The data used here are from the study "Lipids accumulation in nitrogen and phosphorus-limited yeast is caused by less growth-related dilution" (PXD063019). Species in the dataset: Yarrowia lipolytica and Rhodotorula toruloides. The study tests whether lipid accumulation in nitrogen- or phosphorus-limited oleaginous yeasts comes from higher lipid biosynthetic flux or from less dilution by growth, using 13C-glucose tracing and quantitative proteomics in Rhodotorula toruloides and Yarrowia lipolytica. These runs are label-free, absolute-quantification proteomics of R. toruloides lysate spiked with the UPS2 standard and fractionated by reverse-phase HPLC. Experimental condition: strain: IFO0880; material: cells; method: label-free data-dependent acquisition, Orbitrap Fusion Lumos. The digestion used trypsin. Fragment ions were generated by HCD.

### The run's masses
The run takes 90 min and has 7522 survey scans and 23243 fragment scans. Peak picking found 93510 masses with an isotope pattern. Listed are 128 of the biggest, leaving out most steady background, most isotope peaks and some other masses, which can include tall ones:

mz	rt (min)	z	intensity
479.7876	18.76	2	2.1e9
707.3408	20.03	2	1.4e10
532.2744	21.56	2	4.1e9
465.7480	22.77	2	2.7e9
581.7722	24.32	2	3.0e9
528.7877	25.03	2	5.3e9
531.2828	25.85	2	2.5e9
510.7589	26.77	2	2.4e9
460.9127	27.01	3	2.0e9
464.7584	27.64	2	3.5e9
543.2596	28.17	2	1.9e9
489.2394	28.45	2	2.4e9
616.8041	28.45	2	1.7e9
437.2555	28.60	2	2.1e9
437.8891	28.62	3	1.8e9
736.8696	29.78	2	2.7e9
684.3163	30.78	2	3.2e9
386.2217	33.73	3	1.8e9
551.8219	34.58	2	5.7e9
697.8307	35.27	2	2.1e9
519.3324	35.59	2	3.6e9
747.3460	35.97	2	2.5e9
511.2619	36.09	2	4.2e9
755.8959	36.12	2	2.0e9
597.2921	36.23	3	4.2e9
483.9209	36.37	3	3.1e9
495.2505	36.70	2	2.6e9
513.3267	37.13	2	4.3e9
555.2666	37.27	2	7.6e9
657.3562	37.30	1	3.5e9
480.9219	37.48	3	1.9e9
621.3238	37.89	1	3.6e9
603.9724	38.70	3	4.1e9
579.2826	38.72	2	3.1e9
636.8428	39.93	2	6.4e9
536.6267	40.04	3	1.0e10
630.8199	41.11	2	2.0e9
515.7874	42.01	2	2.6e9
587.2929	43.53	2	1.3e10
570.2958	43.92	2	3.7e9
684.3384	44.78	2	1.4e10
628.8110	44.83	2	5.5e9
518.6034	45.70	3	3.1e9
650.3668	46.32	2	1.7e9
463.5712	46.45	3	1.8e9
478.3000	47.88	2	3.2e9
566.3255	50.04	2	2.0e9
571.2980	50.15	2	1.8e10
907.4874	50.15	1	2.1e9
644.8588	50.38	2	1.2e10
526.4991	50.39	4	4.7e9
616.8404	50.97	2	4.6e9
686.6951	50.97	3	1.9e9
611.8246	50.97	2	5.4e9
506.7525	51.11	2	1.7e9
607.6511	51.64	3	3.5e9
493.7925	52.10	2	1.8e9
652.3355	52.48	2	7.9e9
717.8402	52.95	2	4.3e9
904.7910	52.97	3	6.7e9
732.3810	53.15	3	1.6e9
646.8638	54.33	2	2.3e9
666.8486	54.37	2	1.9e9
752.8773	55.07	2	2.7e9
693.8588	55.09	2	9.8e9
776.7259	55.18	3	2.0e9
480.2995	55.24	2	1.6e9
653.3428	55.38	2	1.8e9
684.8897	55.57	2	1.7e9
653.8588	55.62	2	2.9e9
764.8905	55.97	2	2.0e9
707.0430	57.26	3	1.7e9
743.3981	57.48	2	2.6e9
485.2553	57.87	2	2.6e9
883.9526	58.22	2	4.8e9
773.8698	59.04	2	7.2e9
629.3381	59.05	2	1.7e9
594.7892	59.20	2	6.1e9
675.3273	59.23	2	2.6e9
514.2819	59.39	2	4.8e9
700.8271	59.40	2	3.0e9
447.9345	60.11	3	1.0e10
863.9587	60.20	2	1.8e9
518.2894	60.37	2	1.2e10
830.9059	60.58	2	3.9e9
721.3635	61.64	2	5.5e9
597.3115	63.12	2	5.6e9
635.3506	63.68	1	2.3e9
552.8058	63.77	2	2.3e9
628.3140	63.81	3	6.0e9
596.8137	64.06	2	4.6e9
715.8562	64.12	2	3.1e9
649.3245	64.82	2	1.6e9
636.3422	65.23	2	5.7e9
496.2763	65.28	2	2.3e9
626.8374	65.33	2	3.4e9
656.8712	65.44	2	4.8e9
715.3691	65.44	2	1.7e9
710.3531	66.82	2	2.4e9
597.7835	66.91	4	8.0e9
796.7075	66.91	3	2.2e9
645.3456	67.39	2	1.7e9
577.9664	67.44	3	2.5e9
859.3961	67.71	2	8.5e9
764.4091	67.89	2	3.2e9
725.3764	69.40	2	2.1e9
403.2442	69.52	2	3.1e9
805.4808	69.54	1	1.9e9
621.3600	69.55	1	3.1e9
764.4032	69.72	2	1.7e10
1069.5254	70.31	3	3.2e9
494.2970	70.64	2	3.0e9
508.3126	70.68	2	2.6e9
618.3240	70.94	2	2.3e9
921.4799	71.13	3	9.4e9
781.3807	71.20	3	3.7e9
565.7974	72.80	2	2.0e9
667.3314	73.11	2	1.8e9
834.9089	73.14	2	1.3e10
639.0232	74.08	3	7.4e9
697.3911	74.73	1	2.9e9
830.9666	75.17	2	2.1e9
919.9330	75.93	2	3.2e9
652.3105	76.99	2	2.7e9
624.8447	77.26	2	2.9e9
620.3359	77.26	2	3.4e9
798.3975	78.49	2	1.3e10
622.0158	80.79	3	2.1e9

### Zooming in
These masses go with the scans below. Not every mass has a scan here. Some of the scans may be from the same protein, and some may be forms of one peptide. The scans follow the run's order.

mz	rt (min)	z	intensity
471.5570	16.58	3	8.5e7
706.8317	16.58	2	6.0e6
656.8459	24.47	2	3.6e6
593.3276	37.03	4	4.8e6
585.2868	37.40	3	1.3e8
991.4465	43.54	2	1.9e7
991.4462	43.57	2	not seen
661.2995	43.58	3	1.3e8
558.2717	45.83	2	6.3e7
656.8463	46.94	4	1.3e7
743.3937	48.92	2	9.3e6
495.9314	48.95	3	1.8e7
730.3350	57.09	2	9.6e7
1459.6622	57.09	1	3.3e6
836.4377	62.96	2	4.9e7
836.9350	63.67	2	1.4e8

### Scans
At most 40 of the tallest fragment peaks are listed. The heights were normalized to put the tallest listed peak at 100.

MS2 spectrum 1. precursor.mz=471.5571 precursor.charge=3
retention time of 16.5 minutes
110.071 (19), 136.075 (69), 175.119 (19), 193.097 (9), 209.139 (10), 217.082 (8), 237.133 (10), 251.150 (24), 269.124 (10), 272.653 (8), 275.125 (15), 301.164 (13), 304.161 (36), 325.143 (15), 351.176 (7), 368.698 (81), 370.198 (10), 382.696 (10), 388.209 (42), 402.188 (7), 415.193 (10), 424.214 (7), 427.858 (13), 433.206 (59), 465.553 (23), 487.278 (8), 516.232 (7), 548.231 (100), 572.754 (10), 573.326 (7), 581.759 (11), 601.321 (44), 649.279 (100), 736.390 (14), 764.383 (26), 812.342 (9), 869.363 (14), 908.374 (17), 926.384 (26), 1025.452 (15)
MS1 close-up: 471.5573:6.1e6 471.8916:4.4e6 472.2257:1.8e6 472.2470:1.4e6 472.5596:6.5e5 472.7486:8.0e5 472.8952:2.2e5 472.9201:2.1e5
Proposed sequence: LHHVGGYTDEER (almost certain, 99%)
Protein: G-protein alpha subunit-domain containing protein (AAT19DRAFT_16215, A0A2T0A616)
Fragment matches:
110.071 (19) [imm. H], 136.075 (69) [imm. Y], 175.119 (19) [y1], 193.097 (9) [?], 209.139 (10) [int HV-28], 217.082 (8) [int TD], 237.133 (10) [int HV], 251.150 (24) [b2], 269.124 (10) [?], 272.653 (8) [b5^2], 275.125 (15) [int HH], 301.164 (13) [b6^2], 304.161 (36) [y2], 325.143 (15) [y5^2], 351.176 (7) [int HVGG], 368.698 (81) [?], 370.198 (10) [b3-18], 382.696 (10) [b7^2], 388.209 (42) [b3], 402.188 (7) [?], 415.193 (10) [y3-18], 424.214 (7) [b8-18^2], 427.858 (13) [?], 433.206 (59) [y3], 465.553 (23) [precursor-18^3], 487.278 (8) [b4], 516.232 (7) [?], 548.231 (100) [y4], 572.754 (10) [y10-18^2], 573.326 (7) [a6], 581.759 (11) [y10^2], 601.321 (44) [b6], 649.279 (100) [y5], 736.390 (14) [a7], 764.383 (26) [b7], 812.342 (9) [y6], 869.363 (14) [y7], 908.374 (17) [y8-18], 926.384 (26) [y8], 1025.452 (15) [y9]

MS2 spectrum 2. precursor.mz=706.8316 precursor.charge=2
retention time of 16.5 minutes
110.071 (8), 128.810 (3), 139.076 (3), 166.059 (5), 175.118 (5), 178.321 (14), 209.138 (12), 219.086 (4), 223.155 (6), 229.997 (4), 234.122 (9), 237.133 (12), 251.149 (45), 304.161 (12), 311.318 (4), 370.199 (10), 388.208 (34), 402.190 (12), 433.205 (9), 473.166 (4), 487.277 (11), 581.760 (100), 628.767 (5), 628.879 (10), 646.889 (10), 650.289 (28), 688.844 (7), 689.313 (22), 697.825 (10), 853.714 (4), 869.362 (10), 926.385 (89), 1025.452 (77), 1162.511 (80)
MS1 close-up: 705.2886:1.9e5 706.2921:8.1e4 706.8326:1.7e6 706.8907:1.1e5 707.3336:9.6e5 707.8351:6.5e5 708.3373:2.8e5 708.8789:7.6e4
Same neutral mass as scan 1, at another charge and at about the same time. Shared peaks include scan 1's b4, y1, y2, y3, y7, y8, y9 and y10^2.
Proposed sequence: LHHVGGYTDEER (almost certain, 99%)
Protein: G-protein alpha subunit-domain containing protein (AAT19DRAFT_16215, A0A2T0A616)
Fragment matches:
110.071 (8) [imm. H], 128.810 (3) [?], 139.076 (3) [?], 166.059 (5) [?], 175.118 (5) [y1], 178.321 (14) [?], 209.138 (12) [int HV-28], 219.086 (4) [?], 223.155 (6) [a2], 229.997 (4) [?], 234.122 (9) [?], 237.133 (12) [int HV], 251.149 (45) [b2], 304.161 (12) [y2], 311.318 (4) [?], 370.199 (10) [b3-18], 388.208 (34) [b3], 402.190 (12) [?], 433.205 (9) [y3], 473.166 (4) [?], 487.277 (11) [b4], 581.760 (100) [y10^2], 628.767 (5) [?], 628.879 (10) [?], 646.889 (10) [?], 650.289 (28) [y11^2], 688.844 (7) [?], 689.313 (22) [?], 697.825 (10) [precursor-18^2], 853.714 (4) [?], 869.362 (10) [y7], 926.385 (89) [y8], 1025.452 (77) [y9], 1162.511 (80) [y10]

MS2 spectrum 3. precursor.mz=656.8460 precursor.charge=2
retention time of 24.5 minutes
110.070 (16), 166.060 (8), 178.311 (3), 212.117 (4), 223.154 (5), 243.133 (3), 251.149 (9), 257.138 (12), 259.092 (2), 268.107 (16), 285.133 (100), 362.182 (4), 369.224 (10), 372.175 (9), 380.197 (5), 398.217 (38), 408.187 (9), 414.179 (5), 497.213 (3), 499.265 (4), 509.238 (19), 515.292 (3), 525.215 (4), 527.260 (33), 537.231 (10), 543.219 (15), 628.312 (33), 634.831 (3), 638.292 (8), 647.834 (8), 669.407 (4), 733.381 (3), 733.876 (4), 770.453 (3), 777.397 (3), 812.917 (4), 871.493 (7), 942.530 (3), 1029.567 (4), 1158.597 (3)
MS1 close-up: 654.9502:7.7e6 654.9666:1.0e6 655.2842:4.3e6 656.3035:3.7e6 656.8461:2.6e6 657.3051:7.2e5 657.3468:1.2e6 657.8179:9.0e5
Proposed sequence: GPESATTTAKPPR (highly likely, 90%)
Protein: Delta-9 fatty acid desaturase (SCD, A0A191UMV5)
Fragment matches:
110.070 (16) [?], 166.060 (8) [?], 178.311 (3) [?], 212.117 (4) [?], 223.154 (5) [?], 243.133 (3) [?], 251.149 (9) [?], 257.138 (12) [?], 259.092 (2) [?], 268.107 (16) [?], 285.133 (100) [?], 362.182 (4) [?], 369.224 (10) [y3], 372.175 (9) [?], 380.197 (5) [?], 398.217 (38) [?], 408.187 (9) [?], 414.179 (5) [?], 497.213 (3) [?], 499.265 (4) [?], 509.238 (19) [?], 515.292 (3) [y10^2], 525.215 (4) [?], 527.260 (33) [?], 537.231 (10) [?], 543.219 (15) [?], 628.312 (33) [?], 634.831 (3) [?], 638.292 (8) [?], 647.834 (8) [precursor-18^2], 669.407 (4) [y6], 733.381 (3) [?], 733.876 (4) [?], 770.453 (3) [y7], 777.397 (3) [?], 812.917 (4) [?], 871.493 (7) [y8], 942.530 (3) [y9], 1029.567 (4) [y10], 1158.597 (3) [y11]

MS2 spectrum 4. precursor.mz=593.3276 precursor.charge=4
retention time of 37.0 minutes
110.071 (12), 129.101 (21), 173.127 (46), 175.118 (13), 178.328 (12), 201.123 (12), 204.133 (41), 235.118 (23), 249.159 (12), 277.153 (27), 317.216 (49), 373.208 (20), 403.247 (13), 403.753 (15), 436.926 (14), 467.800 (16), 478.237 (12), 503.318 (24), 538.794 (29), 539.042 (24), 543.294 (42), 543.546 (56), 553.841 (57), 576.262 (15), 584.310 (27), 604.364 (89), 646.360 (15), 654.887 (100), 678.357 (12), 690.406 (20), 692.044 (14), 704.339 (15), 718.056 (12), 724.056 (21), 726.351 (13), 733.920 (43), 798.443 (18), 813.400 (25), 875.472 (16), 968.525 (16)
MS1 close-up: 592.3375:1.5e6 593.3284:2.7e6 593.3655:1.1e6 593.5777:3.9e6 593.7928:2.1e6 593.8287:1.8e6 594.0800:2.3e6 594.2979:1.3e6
Proposed sequence: SLPHSVGPESATTTAKPPRAPLR (almost certain, 99%)
Protein: Delta-9 fatty acid desaturase (SCD, A0A191UMV5)
Fragment matches:
110.071 (12) [imm. H], 129.101 (21) [?], 173.127 (46) [a2], 175.118 (13) [y1], 178.328 (12) [?], 201.123 (12) [b2], 204.133 (41) [?], 235.118 (23) [int PH], 249.159 (12) [?], 277.153 (27) [?], 317.216 (49) [?], 373.208 (20) [?], 403.247 (13) [y11^3], 403.753 (15) [y7^2], 436.926 (14) [y12^3], 467.800 (16) [y8^2], 478.237 (12) [int PHSVG], 503.318 (24) [y9^2], 538.794 (29) [?], 539.042 (24) [?], 543.294 (42) [y21^4], 543.546 (56) [y21^4 isotope], 553.841 (57) [y10^2], 576.262 (15) [?], 584.310 (27) [?], 604.364 (89) [y11^2], 646.360 (15) [?], 654.887 (100) [y12^2], 678.357 (12) [b7], 690.406 (20) [y13^2], 692.044 (14) [?], 704.339 (15) [?], 718.056 (12) [?], 724.056 (21) [y21^3], 726.351 (13) [?], 733.920 (43) [y14^2], 798.443 (18) [y15^2], 813.400 (25) [?], 875.472 (16) [y17^2], 968.525 (16) [y19^2]

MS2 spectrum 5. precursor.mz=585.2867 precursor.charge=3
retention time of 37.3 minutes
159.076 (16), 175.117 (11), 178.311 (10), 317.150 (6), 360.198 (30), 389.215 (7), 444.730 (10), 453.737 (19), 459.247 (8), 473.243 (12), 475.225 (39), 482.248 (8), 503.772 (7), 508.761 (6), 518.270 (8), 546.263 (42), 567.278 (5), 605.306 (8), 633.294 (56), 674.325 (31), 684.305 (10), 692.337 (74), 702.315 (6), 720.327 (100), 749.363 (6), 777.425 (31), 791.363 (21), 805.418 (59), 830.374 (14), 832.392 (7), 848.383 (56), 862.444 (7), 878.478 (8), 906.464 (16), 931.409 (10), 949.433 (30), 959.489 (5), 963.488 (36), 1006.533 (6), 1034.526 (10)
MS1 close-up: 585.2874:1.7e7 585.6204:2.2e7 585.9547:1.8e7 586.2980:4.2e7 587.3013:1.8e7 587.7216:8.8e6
Proposed sequence: VRDFSSITGASSADANR (almost certain, 99%)
Protein: Defective in cullin neddylation protein (FGENESH: predicted gene_13.166, A0A0K3CPU2)
Fragment matches:
159.076 (16) [int TG], 175.117 (11) [y1], 178.311 (10) [?], 317.150 (6) [y6^2], 360.198 (30) [y3], 389.215 (7) [?], 444.730 (10) [b8-18^2], 453.737 (19) [b8^2], 459.247 (8) [?], 473.243 (12) [b9-18^2], 475.225 (39) [y4], 482.248 (8) [b9^2], 503.772 (7) [?], 508.761 (6) [b10-18^2], 518.270 (8) [b4], 546.263 (42) [y5], 567.278 (5) [?], 605.306 (8) [b5], 633.294 (56) [y6], 674.325 (31) [b6-18], 684.305 (10) [?], 692.337 (74) [b6], 702.315 (6) [y7-18], 720.327 (100) [y7], 749.363 (6) [?], 777.425 (31) [a7], 791.363 (21) [y8], 805.418 (59) [b7], 830.374 (14) [y9-18], 832.392 (7) [?], 848.383 (56) [y9], 862.444 (7) [?], 878.478 (8) [a8], 906.464 (16) [b8], 931.409 (10) [?], 949.433 (30) [y10], 959.489 (5) [?], 963.488 (36) [b9], 1006.533 (6) [a10], 1034.526 (10) [b10]

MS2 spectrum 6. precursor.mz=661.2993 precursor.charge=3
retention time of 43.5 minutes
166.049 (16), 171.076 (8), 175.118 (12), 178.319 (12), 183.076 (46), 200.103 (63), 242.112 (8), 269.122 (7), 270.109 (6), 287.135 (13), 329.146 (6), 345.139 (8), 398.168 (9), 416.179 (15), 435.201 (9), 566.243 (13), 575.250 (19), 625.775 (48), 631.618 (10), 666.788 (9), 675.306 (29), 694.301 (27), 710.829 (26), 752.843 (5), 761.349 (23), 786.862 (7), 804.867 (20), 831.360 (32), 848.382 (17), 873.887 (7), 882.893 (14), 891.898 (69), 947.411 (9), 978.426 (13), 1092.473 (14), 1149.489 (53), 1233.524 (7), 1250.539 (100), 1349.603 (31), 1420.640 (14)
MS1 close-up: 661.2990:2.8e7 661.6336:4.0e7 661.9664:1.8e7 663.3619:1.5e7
Proposed sequence: AQSSSTAVTGNFHQMMER (almost certain, 99%)
Protein: FGENESH: predicted gene_10.329 protein (FGENESH: predicted gene_10.329, A0A061AEE2)
Fragment matches:
166.049 (16) [?], 171.076 (8) [?], 175.118 (12) [y1], 178.319 (12) [?], 183.076 (46) [b2-17], 200.103 (63) [b2], 242.112 (8) [?], 269.122 (7) [b3-18], 270.109 (6) [b3-17], 287.135 (13) [b3], 329.146 (6) [?], 345.139 (8) [?], 398.168 (9) [?], 416.179 (15) [y6^2], 435.201 (9) [y3], 566.243 (13) [y4], 575.250 (19) [y9^2], 625.775 (48) [y10^2], 631.618 (10) [?], 666.788 (9) [y11-17^2], 675.306 (29) [y11^2], 694.301 (27) [y5], 710.829 (26) [y12^2], 752.843 (5) [y13-17^2], 761.349 (23) [y13^2], 786.862 (7) [?], 804.867 (20) [y14^2], 831.360 (32) [y6], 848.382 (17) [y15^2], 873.887 (7) [?], 882.893 (14) [y16-18^2], 891.898 (69) [y16^2], 947.411 (9) [y17-17^2], 978.426 (13) [y7], 1092.473 (14) [y8], 1149.489 (53) [y9], 1233.524 (7) [y10-17], 1250.539 (100) [y10], 1349.603 (31) [y11], 1420.640 (14) [y12]

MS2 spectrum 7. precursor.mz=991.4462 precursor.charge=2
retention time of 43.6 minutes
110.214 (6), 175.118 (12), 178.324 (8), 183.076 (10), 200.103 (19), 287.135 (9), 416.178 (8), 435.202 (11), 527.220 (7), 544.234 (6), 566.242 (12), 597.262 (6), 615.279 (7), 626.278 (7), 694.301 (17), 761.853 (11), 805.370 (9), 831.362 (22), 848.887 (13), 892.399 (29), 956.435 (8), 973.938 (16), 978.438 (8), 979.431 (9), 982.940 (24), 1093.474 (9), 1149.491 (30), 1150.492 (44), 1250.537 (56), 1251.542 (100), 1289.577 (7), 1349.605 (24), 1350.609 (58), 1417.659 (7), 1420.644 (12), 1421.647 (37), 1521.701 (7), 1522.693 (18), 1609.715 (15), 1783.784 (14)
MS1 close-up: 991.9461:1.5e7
Same neutral mass as scan 6, at another charge and at about the same time. Recurring here: scan 6's y3, y4, y5, y6, y9, y10, y11 and y12.
Proposed sequence: AQSSSTAVTGNFHQMMER (almost certain, 99%)
Protein: FGENESH: predicted gene_10.329 protein (FGENESH: predicted gene_10.329, A0A061AEE2)
Fragment matches:
110.214 (6) [?], 175.118 (12) [y1], 178.324 (8) [?], 183.076 (10) [b2-17], 200.103 (19) [b2], 287.135 (9) [b3], 416.178 (8) [?], 435.202 (11) [y3], 527.220 (7) [?], 544.234 (6) [b6-18], 566.242 (12) [y4], 597.262 (6) [?], 615.279 (7) [b7-18], 626.278 (7) [?], 694.301 (17) [y5], 761.853 (11) [?], 805.370 (9) [?], 831.362 (22) [y6], 848.887 (13) [?], 892.399 (29) [?], 956.435 (8) [?], 973.938 (16) [?], 978.438 (8) [?], 979.431 (9) [?], 982.940 (24) [precursor-17^2], 1093.474 (9) [?], 1149.491 (30) [y9], 1150.492 (44) [?], 1250.537 (56) [y10], 1251.542 (100) [?], 1289.577 (7) [?], 1349.605 (24) [y11], 1350.609 (58) [?], 1417.659 (7) [?], 1420.644 (12) [y12], 1421.647 (37) [?], 1521.701 (7) [y13], 1522.693 (18) [?], 1609.715 (15) [?], 1783.784 (14) [?]

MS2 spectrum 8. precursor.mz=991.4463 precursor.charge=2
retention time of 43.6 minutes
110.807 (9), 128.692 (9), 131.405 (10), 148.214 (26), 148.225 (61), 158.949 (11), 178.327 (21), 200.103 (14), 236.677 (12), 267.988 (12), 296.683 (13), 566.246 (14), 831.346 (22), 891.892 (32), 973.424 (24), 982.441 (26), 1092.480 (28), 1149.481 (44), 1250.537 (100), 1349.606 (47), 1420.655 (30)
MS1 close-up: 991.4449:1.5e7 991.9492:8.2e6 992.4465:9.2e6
Same precursor as scan 7 and at about the same time. The peaks in common include that scan's b2, y4, y6, y9, y10, y11 and y12.
Proposed sequence: AQSSSTAVTGNFHQMMER (highly likely, 90%)
Protein: FGENESH: predicted gene_10.329 protein (FGENESH: predicted gene_10.329, A0A061AEE2)
Fragment matches:
110.807 (9) [?], 128.692 (9) [?], 131.405 (10) [?], 148.214 (26) [?], 148.225 (61) [?], 158.949 (11) [?], 178.327 (21) [?], 200.103 (14) [b2], 236.677 (12) [?], 267.988 (12) [?], 296.683 (13) [?], 566.246 (14) [y4], 831.346 (22) [y6], 891.892 (32) [y16^2], 973.424 (24) [?], 982.441 (26) [precursor-18^2], 1092.480 (28) [y8], 1149.481 (44) [y9], 1250.537 (100) [y10], 1349.606 (47) [y11], 1420.655 (30) [y12]

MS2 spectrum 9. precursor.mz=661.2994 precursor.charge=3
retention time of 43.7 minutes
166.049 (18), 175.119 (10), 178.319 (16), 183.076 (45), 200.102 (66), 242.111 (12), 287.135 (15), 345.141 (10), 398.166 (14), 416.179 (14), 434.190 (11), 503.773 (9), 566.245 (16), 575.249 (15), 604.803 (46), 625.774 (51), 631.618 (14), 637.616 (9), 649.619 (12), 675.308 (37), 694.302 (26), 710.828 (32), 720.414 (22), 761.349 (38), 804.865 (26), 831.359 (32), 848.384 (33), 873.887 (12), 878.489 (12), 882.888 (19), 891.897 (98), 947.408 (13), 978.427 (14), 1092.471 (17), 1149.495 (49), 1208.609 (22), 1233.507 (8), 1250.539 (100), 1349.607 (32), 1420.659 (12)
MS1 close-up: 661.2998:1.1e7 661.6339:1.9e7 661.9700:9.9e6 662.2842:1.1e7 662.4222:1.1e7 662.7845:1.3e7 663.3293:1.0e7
The same precursor as scan 6 and at about the same time. Recurring here: that scan's y10^2, y11, y11^2, y12^2, y13^2, y14^2, y15^2 and y16^2.
Proposed sequence: AQSSSTAVTGNFHQMMER (almost certain, 99%)
Protein: FGENESH: predicted gene_10.329 protein (FGENESH: predicted gene_10.329, A0A061AEE2)
Fragment matches:
166.049 (18) [?], 175.119 (10) [y1], 178.319 (16) [?], 183.076 (45) [b2-17], 200.102 (66) [b2], 242.111 (12) [?], 287.135 (15) [b3], 345.141 (10) [?], 398.166 (14) [?], 416.179 (14) [y6^2], 434.190 (11) [?], 503.773 (9) [?], 566.245 (16) [y4], 575.249 (15) [y9^2], 604.803 (46) [?], 625.774 (51) [y10^2], 631.618 (14) [?], 637.616 (9) [y17^3], 649.619 (12) [?], 675.308 (37) [y11^2], 694.302 (26) [y5], 710.828 (32) [y12^2], 720.414 (22) [?], 761.349 (38) [y13^2], 804.865 (26) [y14^2], 831.359 (32) [y6], 848.384 (33) [y15^2], 873.887 (12) [?], 878.489 (12) [?], 882.888 (19) [y16-18^2], 891.897 (98) [y16^2], 947.408 (13) [y17-17^2], 978.427 (14) [y7], 1092.471 (17) [y8], 1149.495 (49) [y9], 1208.609 (22) [?], 1233.507 (8) [y10-17], 1250.539 (100) [y10], 1349.607 (32) [y11], 1420.659 (12) [?]

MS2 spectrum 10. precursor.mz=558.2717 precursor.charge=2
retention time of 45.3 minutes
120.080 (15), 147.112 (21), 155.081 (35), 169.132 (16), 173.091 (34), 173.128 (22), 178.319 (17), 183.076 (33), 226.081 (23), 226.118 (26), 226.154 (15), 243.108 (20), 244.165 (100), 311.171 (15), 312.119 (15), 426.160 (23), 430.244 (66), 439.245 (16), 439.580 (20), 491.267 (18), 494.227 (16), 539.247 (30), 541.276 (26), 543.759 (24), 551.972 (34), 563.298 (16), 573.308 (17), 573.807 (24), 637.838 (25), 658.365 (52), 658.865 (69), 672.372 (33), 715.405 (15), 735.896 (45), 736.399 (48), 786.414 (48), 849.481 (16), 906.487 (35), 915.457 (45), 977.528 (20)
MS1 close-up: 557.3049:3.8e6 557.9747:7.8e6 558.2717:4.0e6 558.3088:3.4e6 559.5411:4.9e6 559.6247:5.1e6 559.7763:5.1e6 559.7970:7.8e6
Proposed sequence: EAENIEWPK (almost certain, 99%)
Protein: Delta-9 fatty acid desaturase (SCD, A0A191UMV5)
Fragment matches:
120.080 (15) [?], 147.112 (21) [y1], 155.081 (35) [?], 169.132 (16) [?], 173.091 (34) [a2], 173.128 (22) [?], 178.319 (17) [?], 183.076 (33) [b2-18], 226.081 (23) [?], 226.118 (26) [?], 226.154 (15) [y2-18], 243.108 (20) [?], 244.165 (100) [y2], 311.171 (15) [?], 312.119 (15) [b3-18], 426.160 (23) [b4-18], 430.244 (66) [y3], 439.245 (16) [?], 439.580 (20) [?], 491.267 (18) [?], 494.227 (16) [?], 539.247 (30) [b5-18], 541.276 (26) [y4-18], 543.759 (24) [?], 551.972 (34) [?], 563.298 (16) [?], 573.308 (17) [?], 573.807 (24) [?], 637.838 (25) [?], 658.365 (52) [?], 658.865 (69) [?], 672.372 (33) [y5], 715.405 (15) [?], 735.896 (45) [?], 736.399 (48) [?], 786.414 (48) [y6], 849.481 (16) [?], 906.487 (35) [?], 915.457 (45) [y7], 977.528 (20) [?]

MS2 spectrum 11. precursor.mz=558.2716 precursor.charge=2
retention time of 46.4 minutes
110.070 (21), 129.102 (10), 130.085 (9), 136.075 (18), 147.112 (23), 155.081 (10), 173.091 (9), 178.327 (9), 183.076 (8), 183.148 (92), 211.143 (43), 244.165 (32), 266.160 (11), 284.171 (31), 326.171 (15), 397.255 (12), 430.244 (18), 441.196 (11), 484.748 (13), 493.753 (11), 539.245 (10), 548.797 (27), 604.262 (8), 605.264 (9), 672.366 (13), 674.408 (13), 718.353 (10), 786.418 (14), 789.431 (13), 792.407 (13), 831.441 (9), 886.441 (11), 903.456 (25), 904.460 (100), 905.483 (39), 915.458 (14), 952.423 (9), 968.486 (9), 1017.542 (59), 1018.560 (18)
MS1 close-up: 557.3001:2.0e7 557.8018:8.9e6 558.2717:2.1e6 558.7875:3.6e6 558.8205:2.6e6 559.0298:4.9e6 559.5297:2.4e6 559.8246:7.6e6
Same precursor as scan 10. The peaks in common include that scan's y1, y2, y3, y5, y6 and y7.
Proposed sequence: EAENIEWPK (almost certain, 99%)
Protein: Delta-9 fatty acid desaturase (SCD, A0A191UMV5)
Fragment matches:
110.070 (21) [?], 129.102 (10) [y1-18], 130.085 (9) [y1-17], 136.075 (18) [?], 147.112 (23) [y1], 155.081 (10) [?], 173.091 (9) [a2], 178.327 (9) [?], 183.076 (8) [b2-18], 183.148 (92) [?], 211.143 (43) [?], 244.165 (32) [y2], 266.160 (11) [?], 284.171 (31) [?], 326.171 (15) [?], 397.255 (12) [?], 430.244 (18) [y3], 441.196 (11) [?], 484.748 (13) [y8-18^2], 493.753 (11) [y8^2], 539.245 (10) [b5-18], 548.797 (27) [?], 604.262 (8) [?], 605.264 (9) [?], 672.366 (13) [y5], 674.408 (13) [?], 718.353 (10) [?], 786.418 (14) [y6], 789.431 (13) [?], 792.407 (13) [?], 831.441 (9) [?], 886.441 (11) [?], 903.456 (25) [?], 904.460 (100) [?], 905.483 (39) [?], 915.458 (14) [y7], 952.423 (9) [b8-17], 968.486 (9) [y8-18], 1017.542 (59) [?], 1018.560 (18) [?]

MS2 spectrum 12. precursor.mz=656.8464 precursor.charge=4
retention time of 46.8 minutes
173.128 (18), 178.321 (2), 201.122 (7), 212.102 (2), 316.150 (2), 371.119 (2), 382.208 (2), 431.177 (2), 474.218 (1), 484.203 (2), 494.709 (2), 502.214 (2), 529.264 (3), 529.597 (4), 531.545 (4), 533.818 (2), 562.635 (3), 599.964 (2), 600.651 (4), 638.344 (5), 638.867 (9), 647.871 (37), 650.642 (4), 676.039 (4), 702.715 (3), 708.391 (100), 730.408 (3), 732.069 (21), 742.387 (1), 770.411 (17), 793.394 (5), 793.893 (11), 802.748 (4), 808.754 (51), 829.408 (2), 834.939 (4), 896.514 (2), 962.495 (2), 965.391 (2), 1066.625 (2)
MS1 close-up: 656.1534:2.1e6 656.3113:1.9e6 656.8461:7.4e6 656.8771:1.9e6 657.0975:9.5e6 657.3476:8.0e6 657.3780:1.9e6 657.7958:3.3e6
Proposed sequence: no peptide assigned

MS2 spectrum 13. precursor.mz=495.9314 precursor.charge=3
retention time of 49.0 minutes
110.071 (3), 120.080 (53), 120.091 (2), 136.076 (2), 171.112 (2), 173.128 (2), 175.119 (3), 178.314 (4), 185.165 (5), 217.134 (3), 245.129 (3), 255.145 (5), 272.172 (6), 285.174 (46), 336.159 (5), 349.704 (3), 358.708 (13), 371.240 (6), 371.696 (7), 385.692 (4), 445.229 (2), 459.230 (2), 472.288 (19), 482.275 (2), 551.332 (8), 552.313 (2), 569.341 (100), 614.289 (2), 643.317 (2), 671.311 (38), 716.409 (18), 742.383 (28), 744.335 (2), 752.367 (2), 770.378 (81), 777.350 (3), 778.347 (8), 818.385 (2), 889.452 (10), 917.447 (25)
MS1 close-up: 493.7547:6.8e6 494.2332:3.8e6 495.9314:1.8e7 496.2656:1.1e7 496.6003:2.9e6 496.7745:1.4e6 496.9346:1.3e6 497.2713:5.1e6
Proposed sequence: DRTPSGGVFPTVPR (almost certain, 99%)
Protein: Proteophosphoglycan 5 (FGENESH: predicted gene_12.159, A0A0K3CMD7)
Fragment matches:
110.071 (3) [?], 120.080 (53) [imm. F], 120.091 (2) [?], 136.076 (2) [?], 171.112 (2) [?], 173.128 (2) [?], 175.119 (3) [y1], 178.314 (4) [?], 185.165 (5) [?], 217.134 (3) [int FP-28], 245.129 (3) [int FP], 255.145 (5) [y2-17], 272.172 (6) [y2], 285.174 (46) [y5^2], 336.159 (5) [b7^2], 349.704 (3) [y6-18^2], 358.708 (13) [y6^2], 371.240 (6) [y3], 371.696 (7) [?], 385.692 (4) [b8^2], 445.229 (2) [?], 459.230 (2) [b9^2], 472.288 (19) [y4], 482.275 (2) [?], 551.332 (8) [y5-18], 552.313 (2) [y5-17], 569.341 (100) [y5], 614.289 (2) [b6], 643.317 (2) [a7], 671.311 (38) [b7], 716.409 (18) [y6], 742.383 (28) [a8], 744.335 (2) [?], 752.367 (2) [b8-18], 770.378 (81) [b8], 777.350 (3) [?], 778.347 (8) [?], 818.385 (2) [?], 889.452 (10) [a9], 917.447 (25) [b9]

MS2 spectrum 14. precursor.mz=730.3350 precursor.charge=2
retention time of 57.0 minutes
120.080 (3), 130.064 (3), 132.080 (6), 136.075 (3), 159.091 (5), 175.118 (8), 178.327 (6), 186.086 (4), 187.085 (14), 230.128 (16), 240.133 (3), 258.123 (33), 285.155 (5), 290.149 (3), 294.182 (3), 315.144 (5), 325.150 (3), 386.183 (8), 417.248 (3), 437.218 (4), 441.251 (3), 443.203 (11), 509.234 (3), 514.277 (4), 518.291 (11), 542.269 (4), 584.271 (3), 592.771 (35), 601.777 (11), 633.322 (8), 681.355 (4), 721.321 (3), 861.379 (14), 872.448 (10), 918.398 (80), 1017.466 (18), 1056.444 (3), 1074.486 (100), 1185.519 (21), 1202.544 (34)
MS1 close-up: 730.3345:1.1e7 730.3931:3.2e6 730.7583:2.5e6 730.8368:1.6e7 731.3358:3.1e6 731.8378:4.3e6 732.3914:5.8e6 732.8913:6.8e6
Proposed sequence: AWQGVGC[+125.0477]DTLER (almost certain, 99%)
Protein: Defective in cullin neddylation protein (FGENESH: predicted gene_13.166, A0A0K3CPU2)
Fragment matches:
120.080 (3) [?], 130.064 (3) [?], 132.080 (6) [?], 136.075 (3) [?], 159.091 (5) [imm. W], 175.118 (8) [y1], 178.327 (6) [?], 186.086 (4) [int QG], 187.085 (14) [?], 230.128 (16) [a2], 240.133 (3) [?], 258.123 (33) [b2], 285.155 (5) [int QGV], 290.149 (3) [?], 294.182 (3) [?], 315.144 (5) [int WQ], 325.150 (3) [?], 386.183 (8) [b3], 417.248 (3) [y3], 437.218 (4) [?], 441.251 (3) [?], 443.203 (11) [b4], 509.234 (3) [y8^2], 514.277 (4) [a5], 518.291 (11) [y4], 542.269 (4) [b5], 584.271 (3) [?], 592.771 (35) [y10-18^2], 601.777 (11) [y10^2], 633.322 (8) [y5], 681.355 (4) [?], 721.321 (3) [precursor-18^2], 861.379 (14) [y6], 872.448 (10) [?], 918.398 (80) [y7], 1017.466 (18) [y8], 1056.444 (3) [?], 1074.486 (100) [y9], 1185.519 (21) [y10-17], 1202.544 (34) [y10]

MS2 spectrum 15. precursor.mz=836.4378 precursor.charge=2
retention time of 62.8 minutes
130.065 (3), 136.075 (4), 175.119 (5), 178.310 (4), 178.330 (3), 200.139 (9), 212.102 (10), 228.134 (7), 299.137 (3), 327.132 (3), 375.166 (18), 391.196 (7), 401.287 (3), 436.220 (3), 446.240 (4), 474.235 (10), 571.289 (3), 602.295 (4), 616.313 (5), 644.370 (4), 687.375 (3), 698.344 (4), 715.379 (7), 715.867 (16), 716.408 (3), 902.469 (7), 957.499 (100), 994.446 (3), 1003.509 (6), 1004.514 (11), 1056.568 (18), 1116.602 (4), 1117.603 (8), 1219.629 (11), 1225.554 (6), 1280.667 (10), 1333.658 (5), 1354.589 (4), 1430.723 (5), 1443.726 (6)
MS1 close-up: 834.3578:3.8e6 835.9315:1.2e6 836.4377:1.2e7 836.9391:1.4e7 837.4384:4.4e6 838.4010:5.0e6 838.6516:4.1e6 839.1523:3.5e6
Proposed sequence: IGAPNYVPTDQDILR (almost certain, 99%)
Protein: G-protein alpha subunit-domain containing protein (AAT19DRAFT_16215, A0A2T0A616)
Fragment matches:
130.065 (3) [?], 136.075 (4) [imm. Y], 175.119 (5) [y1], 178.310 (4) [?], 178.330 (3) [?], 200.139 (9) [?], 212.102 (10) [int PN], 228.134 (7) [?], 299.137 (3) [?], 327.132 (3) [?], 375.166 (18) [int PNY], 391.196 (7) [?], 401.287 (3) [y3], 436.220 (3) [b5-17], 446.240 (4) [?], 474.235 (10) [int PNYV], 571.289 (3) [int PNYVP], 602.295 (4) [?], 616.313 (5) [b6], 644.370 (4) [y5], 687.375 (3) [?], 698.344 (4) [b7-17], 715.379 (7) [b7], 715.867 (16) [y12^2], 716.408 (3) [?], 902.469 (7) [?], 957.499 (100) [y8], 994.446 (3) [?], 1003.509 (6) [?], 1004.514 (11) [?], 1056.568 (18) [y9], 1116.602 (4) [?], 1117.603 (8) [?], 1219.629 (11) [y10], 1225.554 (6) [?], 1280.667 (10) [?], 1333.658 (5) [y11], 1354.589 (4) [?], 1430.723 (5) [y12], 1443.726 (6) [?]

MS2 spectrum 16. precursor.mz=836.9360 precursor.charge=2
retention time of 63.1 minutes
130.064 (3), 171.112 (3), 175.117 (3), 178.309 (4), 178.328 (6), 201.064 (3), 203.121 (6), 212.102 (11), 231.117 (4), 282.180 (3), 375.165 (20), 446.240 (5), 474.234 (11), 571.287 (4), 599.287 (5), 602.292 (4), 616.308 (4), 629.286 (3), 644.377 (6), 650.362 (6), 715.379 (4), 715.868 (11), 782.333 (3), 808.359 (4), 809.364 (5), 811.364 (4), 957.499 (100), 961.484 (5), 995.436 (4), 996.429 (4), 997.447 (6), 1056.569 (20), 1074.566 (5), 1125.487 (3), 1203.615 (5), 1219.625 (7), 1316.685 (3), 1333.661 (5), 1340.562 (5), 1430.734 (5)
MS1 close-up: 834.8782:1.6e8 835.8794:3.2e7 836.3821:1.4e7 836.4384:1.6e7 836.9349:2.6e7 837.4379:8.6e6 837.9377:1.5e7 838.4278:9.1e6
Proposed sequence: IGAPNYVPTDQDILR with an M+1 precursor (almost certain, 99%)
Protein: G-protein alpha subunit-domain containing protein (AAT19DRAFT_16215, A0A2T0A616)
Fragment matches:
130.064 (3) [?], 171.112 (3) [b2], 175.117 (3) [y1], 178.309 (4) [?], 178.328 (6) [?], 201.064 (3) [?], 203.121 (6) [?], 212.102 (11) [int PN], 231.117 (4) [?], 282.180 (3) [?], 375.165 (20) [int PNY], 446.240 (5) [?], 474.234 (11) [int PNYV], 571.287 (4) [int PNYVP], 599.287 (5) [b6-17], 602.292 (4) [?], 616.308 (4) [b6], 629.286 (3) [?], 644.377 (6) [y5], 650.362 (6) [?], 715.379 (4) [b7], 715.868 (11) [y12^2], 782.333 (3) [?], 808.359 (4) [?], 809.364 (5) [?], 811.364 (4) [?], 957.499 (100) [y8], 961.484 (5) [?], 995.436 (4) [?], 996.429 (4) [?], 997.447 (6) [?], 1056.569 (20) [y9], 1074.566 (5) [?], 1125.487 (3) [?], 1203.615 (5) [?], 1219.625 (7) [y10], 1316.685 (3) [?], 1333.661 (5) [y11], 1340.562 (5) [?], 1430.734 (5) [y12]

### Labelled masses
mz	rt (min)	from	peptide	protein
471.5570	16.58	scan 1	LHHVGGYTDEER	G-protein alpha subunit-domain containing protein (A0A2T0A616)
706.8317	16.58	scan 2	LHHVGGYTDEER	G-protein alpha subunit-domain containing protein (A0A2T0A616)
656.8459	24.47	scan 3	GPESATTTAKPPR	SCD
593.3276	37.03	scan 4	SLPHSVGPESATTTAKPPRAPLR	SCD
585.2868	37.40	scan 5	VRDFSSITGASSADANR	Defective in cullin neddylation protein (A0A0K3CPU2)
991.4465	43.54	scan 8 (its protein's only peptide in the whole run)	AQSSSTAVTGNFHQMMER	FGENESH: predicted gene_10.329 protein (A0A061AEE2) (rests on one peptide)
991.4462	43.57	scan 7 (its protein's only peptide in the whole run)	AQSSSTAVTGNFHQMMER	FGENESH: predicted gene_10.329 protein (A0A061AEE2) (rests on one peptide)
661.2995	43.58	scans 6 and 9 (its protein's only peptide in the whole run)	AQSSSTAVTGNFHQMMER	FGENESH: predicted gene_10.329 protein (A0A061AEE2) (rests on one peptide)
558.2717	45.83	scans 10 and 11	EAENIEWPK	SCD
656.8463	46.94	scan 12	unknown	-
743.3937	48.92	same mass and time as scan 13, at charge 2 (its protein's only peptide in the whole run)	DRTPSGGVFPTVPR	Proteophosphoglycan 5 (A0A0K3CMD7) (rests on one peptide)
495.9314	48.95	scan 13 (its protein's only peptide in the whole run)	DRTPSGGVFPTVPR	Proteophosphoglycan 5 (A0A0K3CMD7) (rests on one peptide)
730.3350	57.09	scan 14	AWQGVGC[+125.0477]DTLER	Defective in cullin neddylation protein (A0A0K3CPU2)
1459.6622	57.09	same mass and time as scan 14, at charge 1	AWQGVGC[+125.0477]DTLER	Defective in cullin neddylation protein (A0A0K3CPU2)
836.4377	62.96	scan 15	IGAPNYVPTDQDILR	G-protein alpha subunit-domain containing protein (A0A2T0A616)
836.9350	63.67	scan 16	IGAPNYVPTDQDILR with an M+1 precursor	G-protein alpha subunit-domain containing protein (A0A2T0A616)

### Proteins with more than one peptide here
- Scans 1, 2, 15 and 16: 2 peptides of G-protein alpha subunit-domain containing protein (AAT19DRAFT_16215, A0A2T0A616). These scans cover residues 152-163 and 261-275 of its 453 residues.
- Scans 3, 4, 10 and 11: 3 peptides of Delta-9 fatty acid desaturase (SCD, A0A191UMV5). These scans cover residues 10-32 and 377-385 of its 545 residues.
- Scans 5 and 14: 2 peptides of Defective in cullin neddylation protein (FGENESH: predicted gene_13.166, A0A0K3CPU2). These scans cover residues 37-53 and 147-158 of its 280 residues.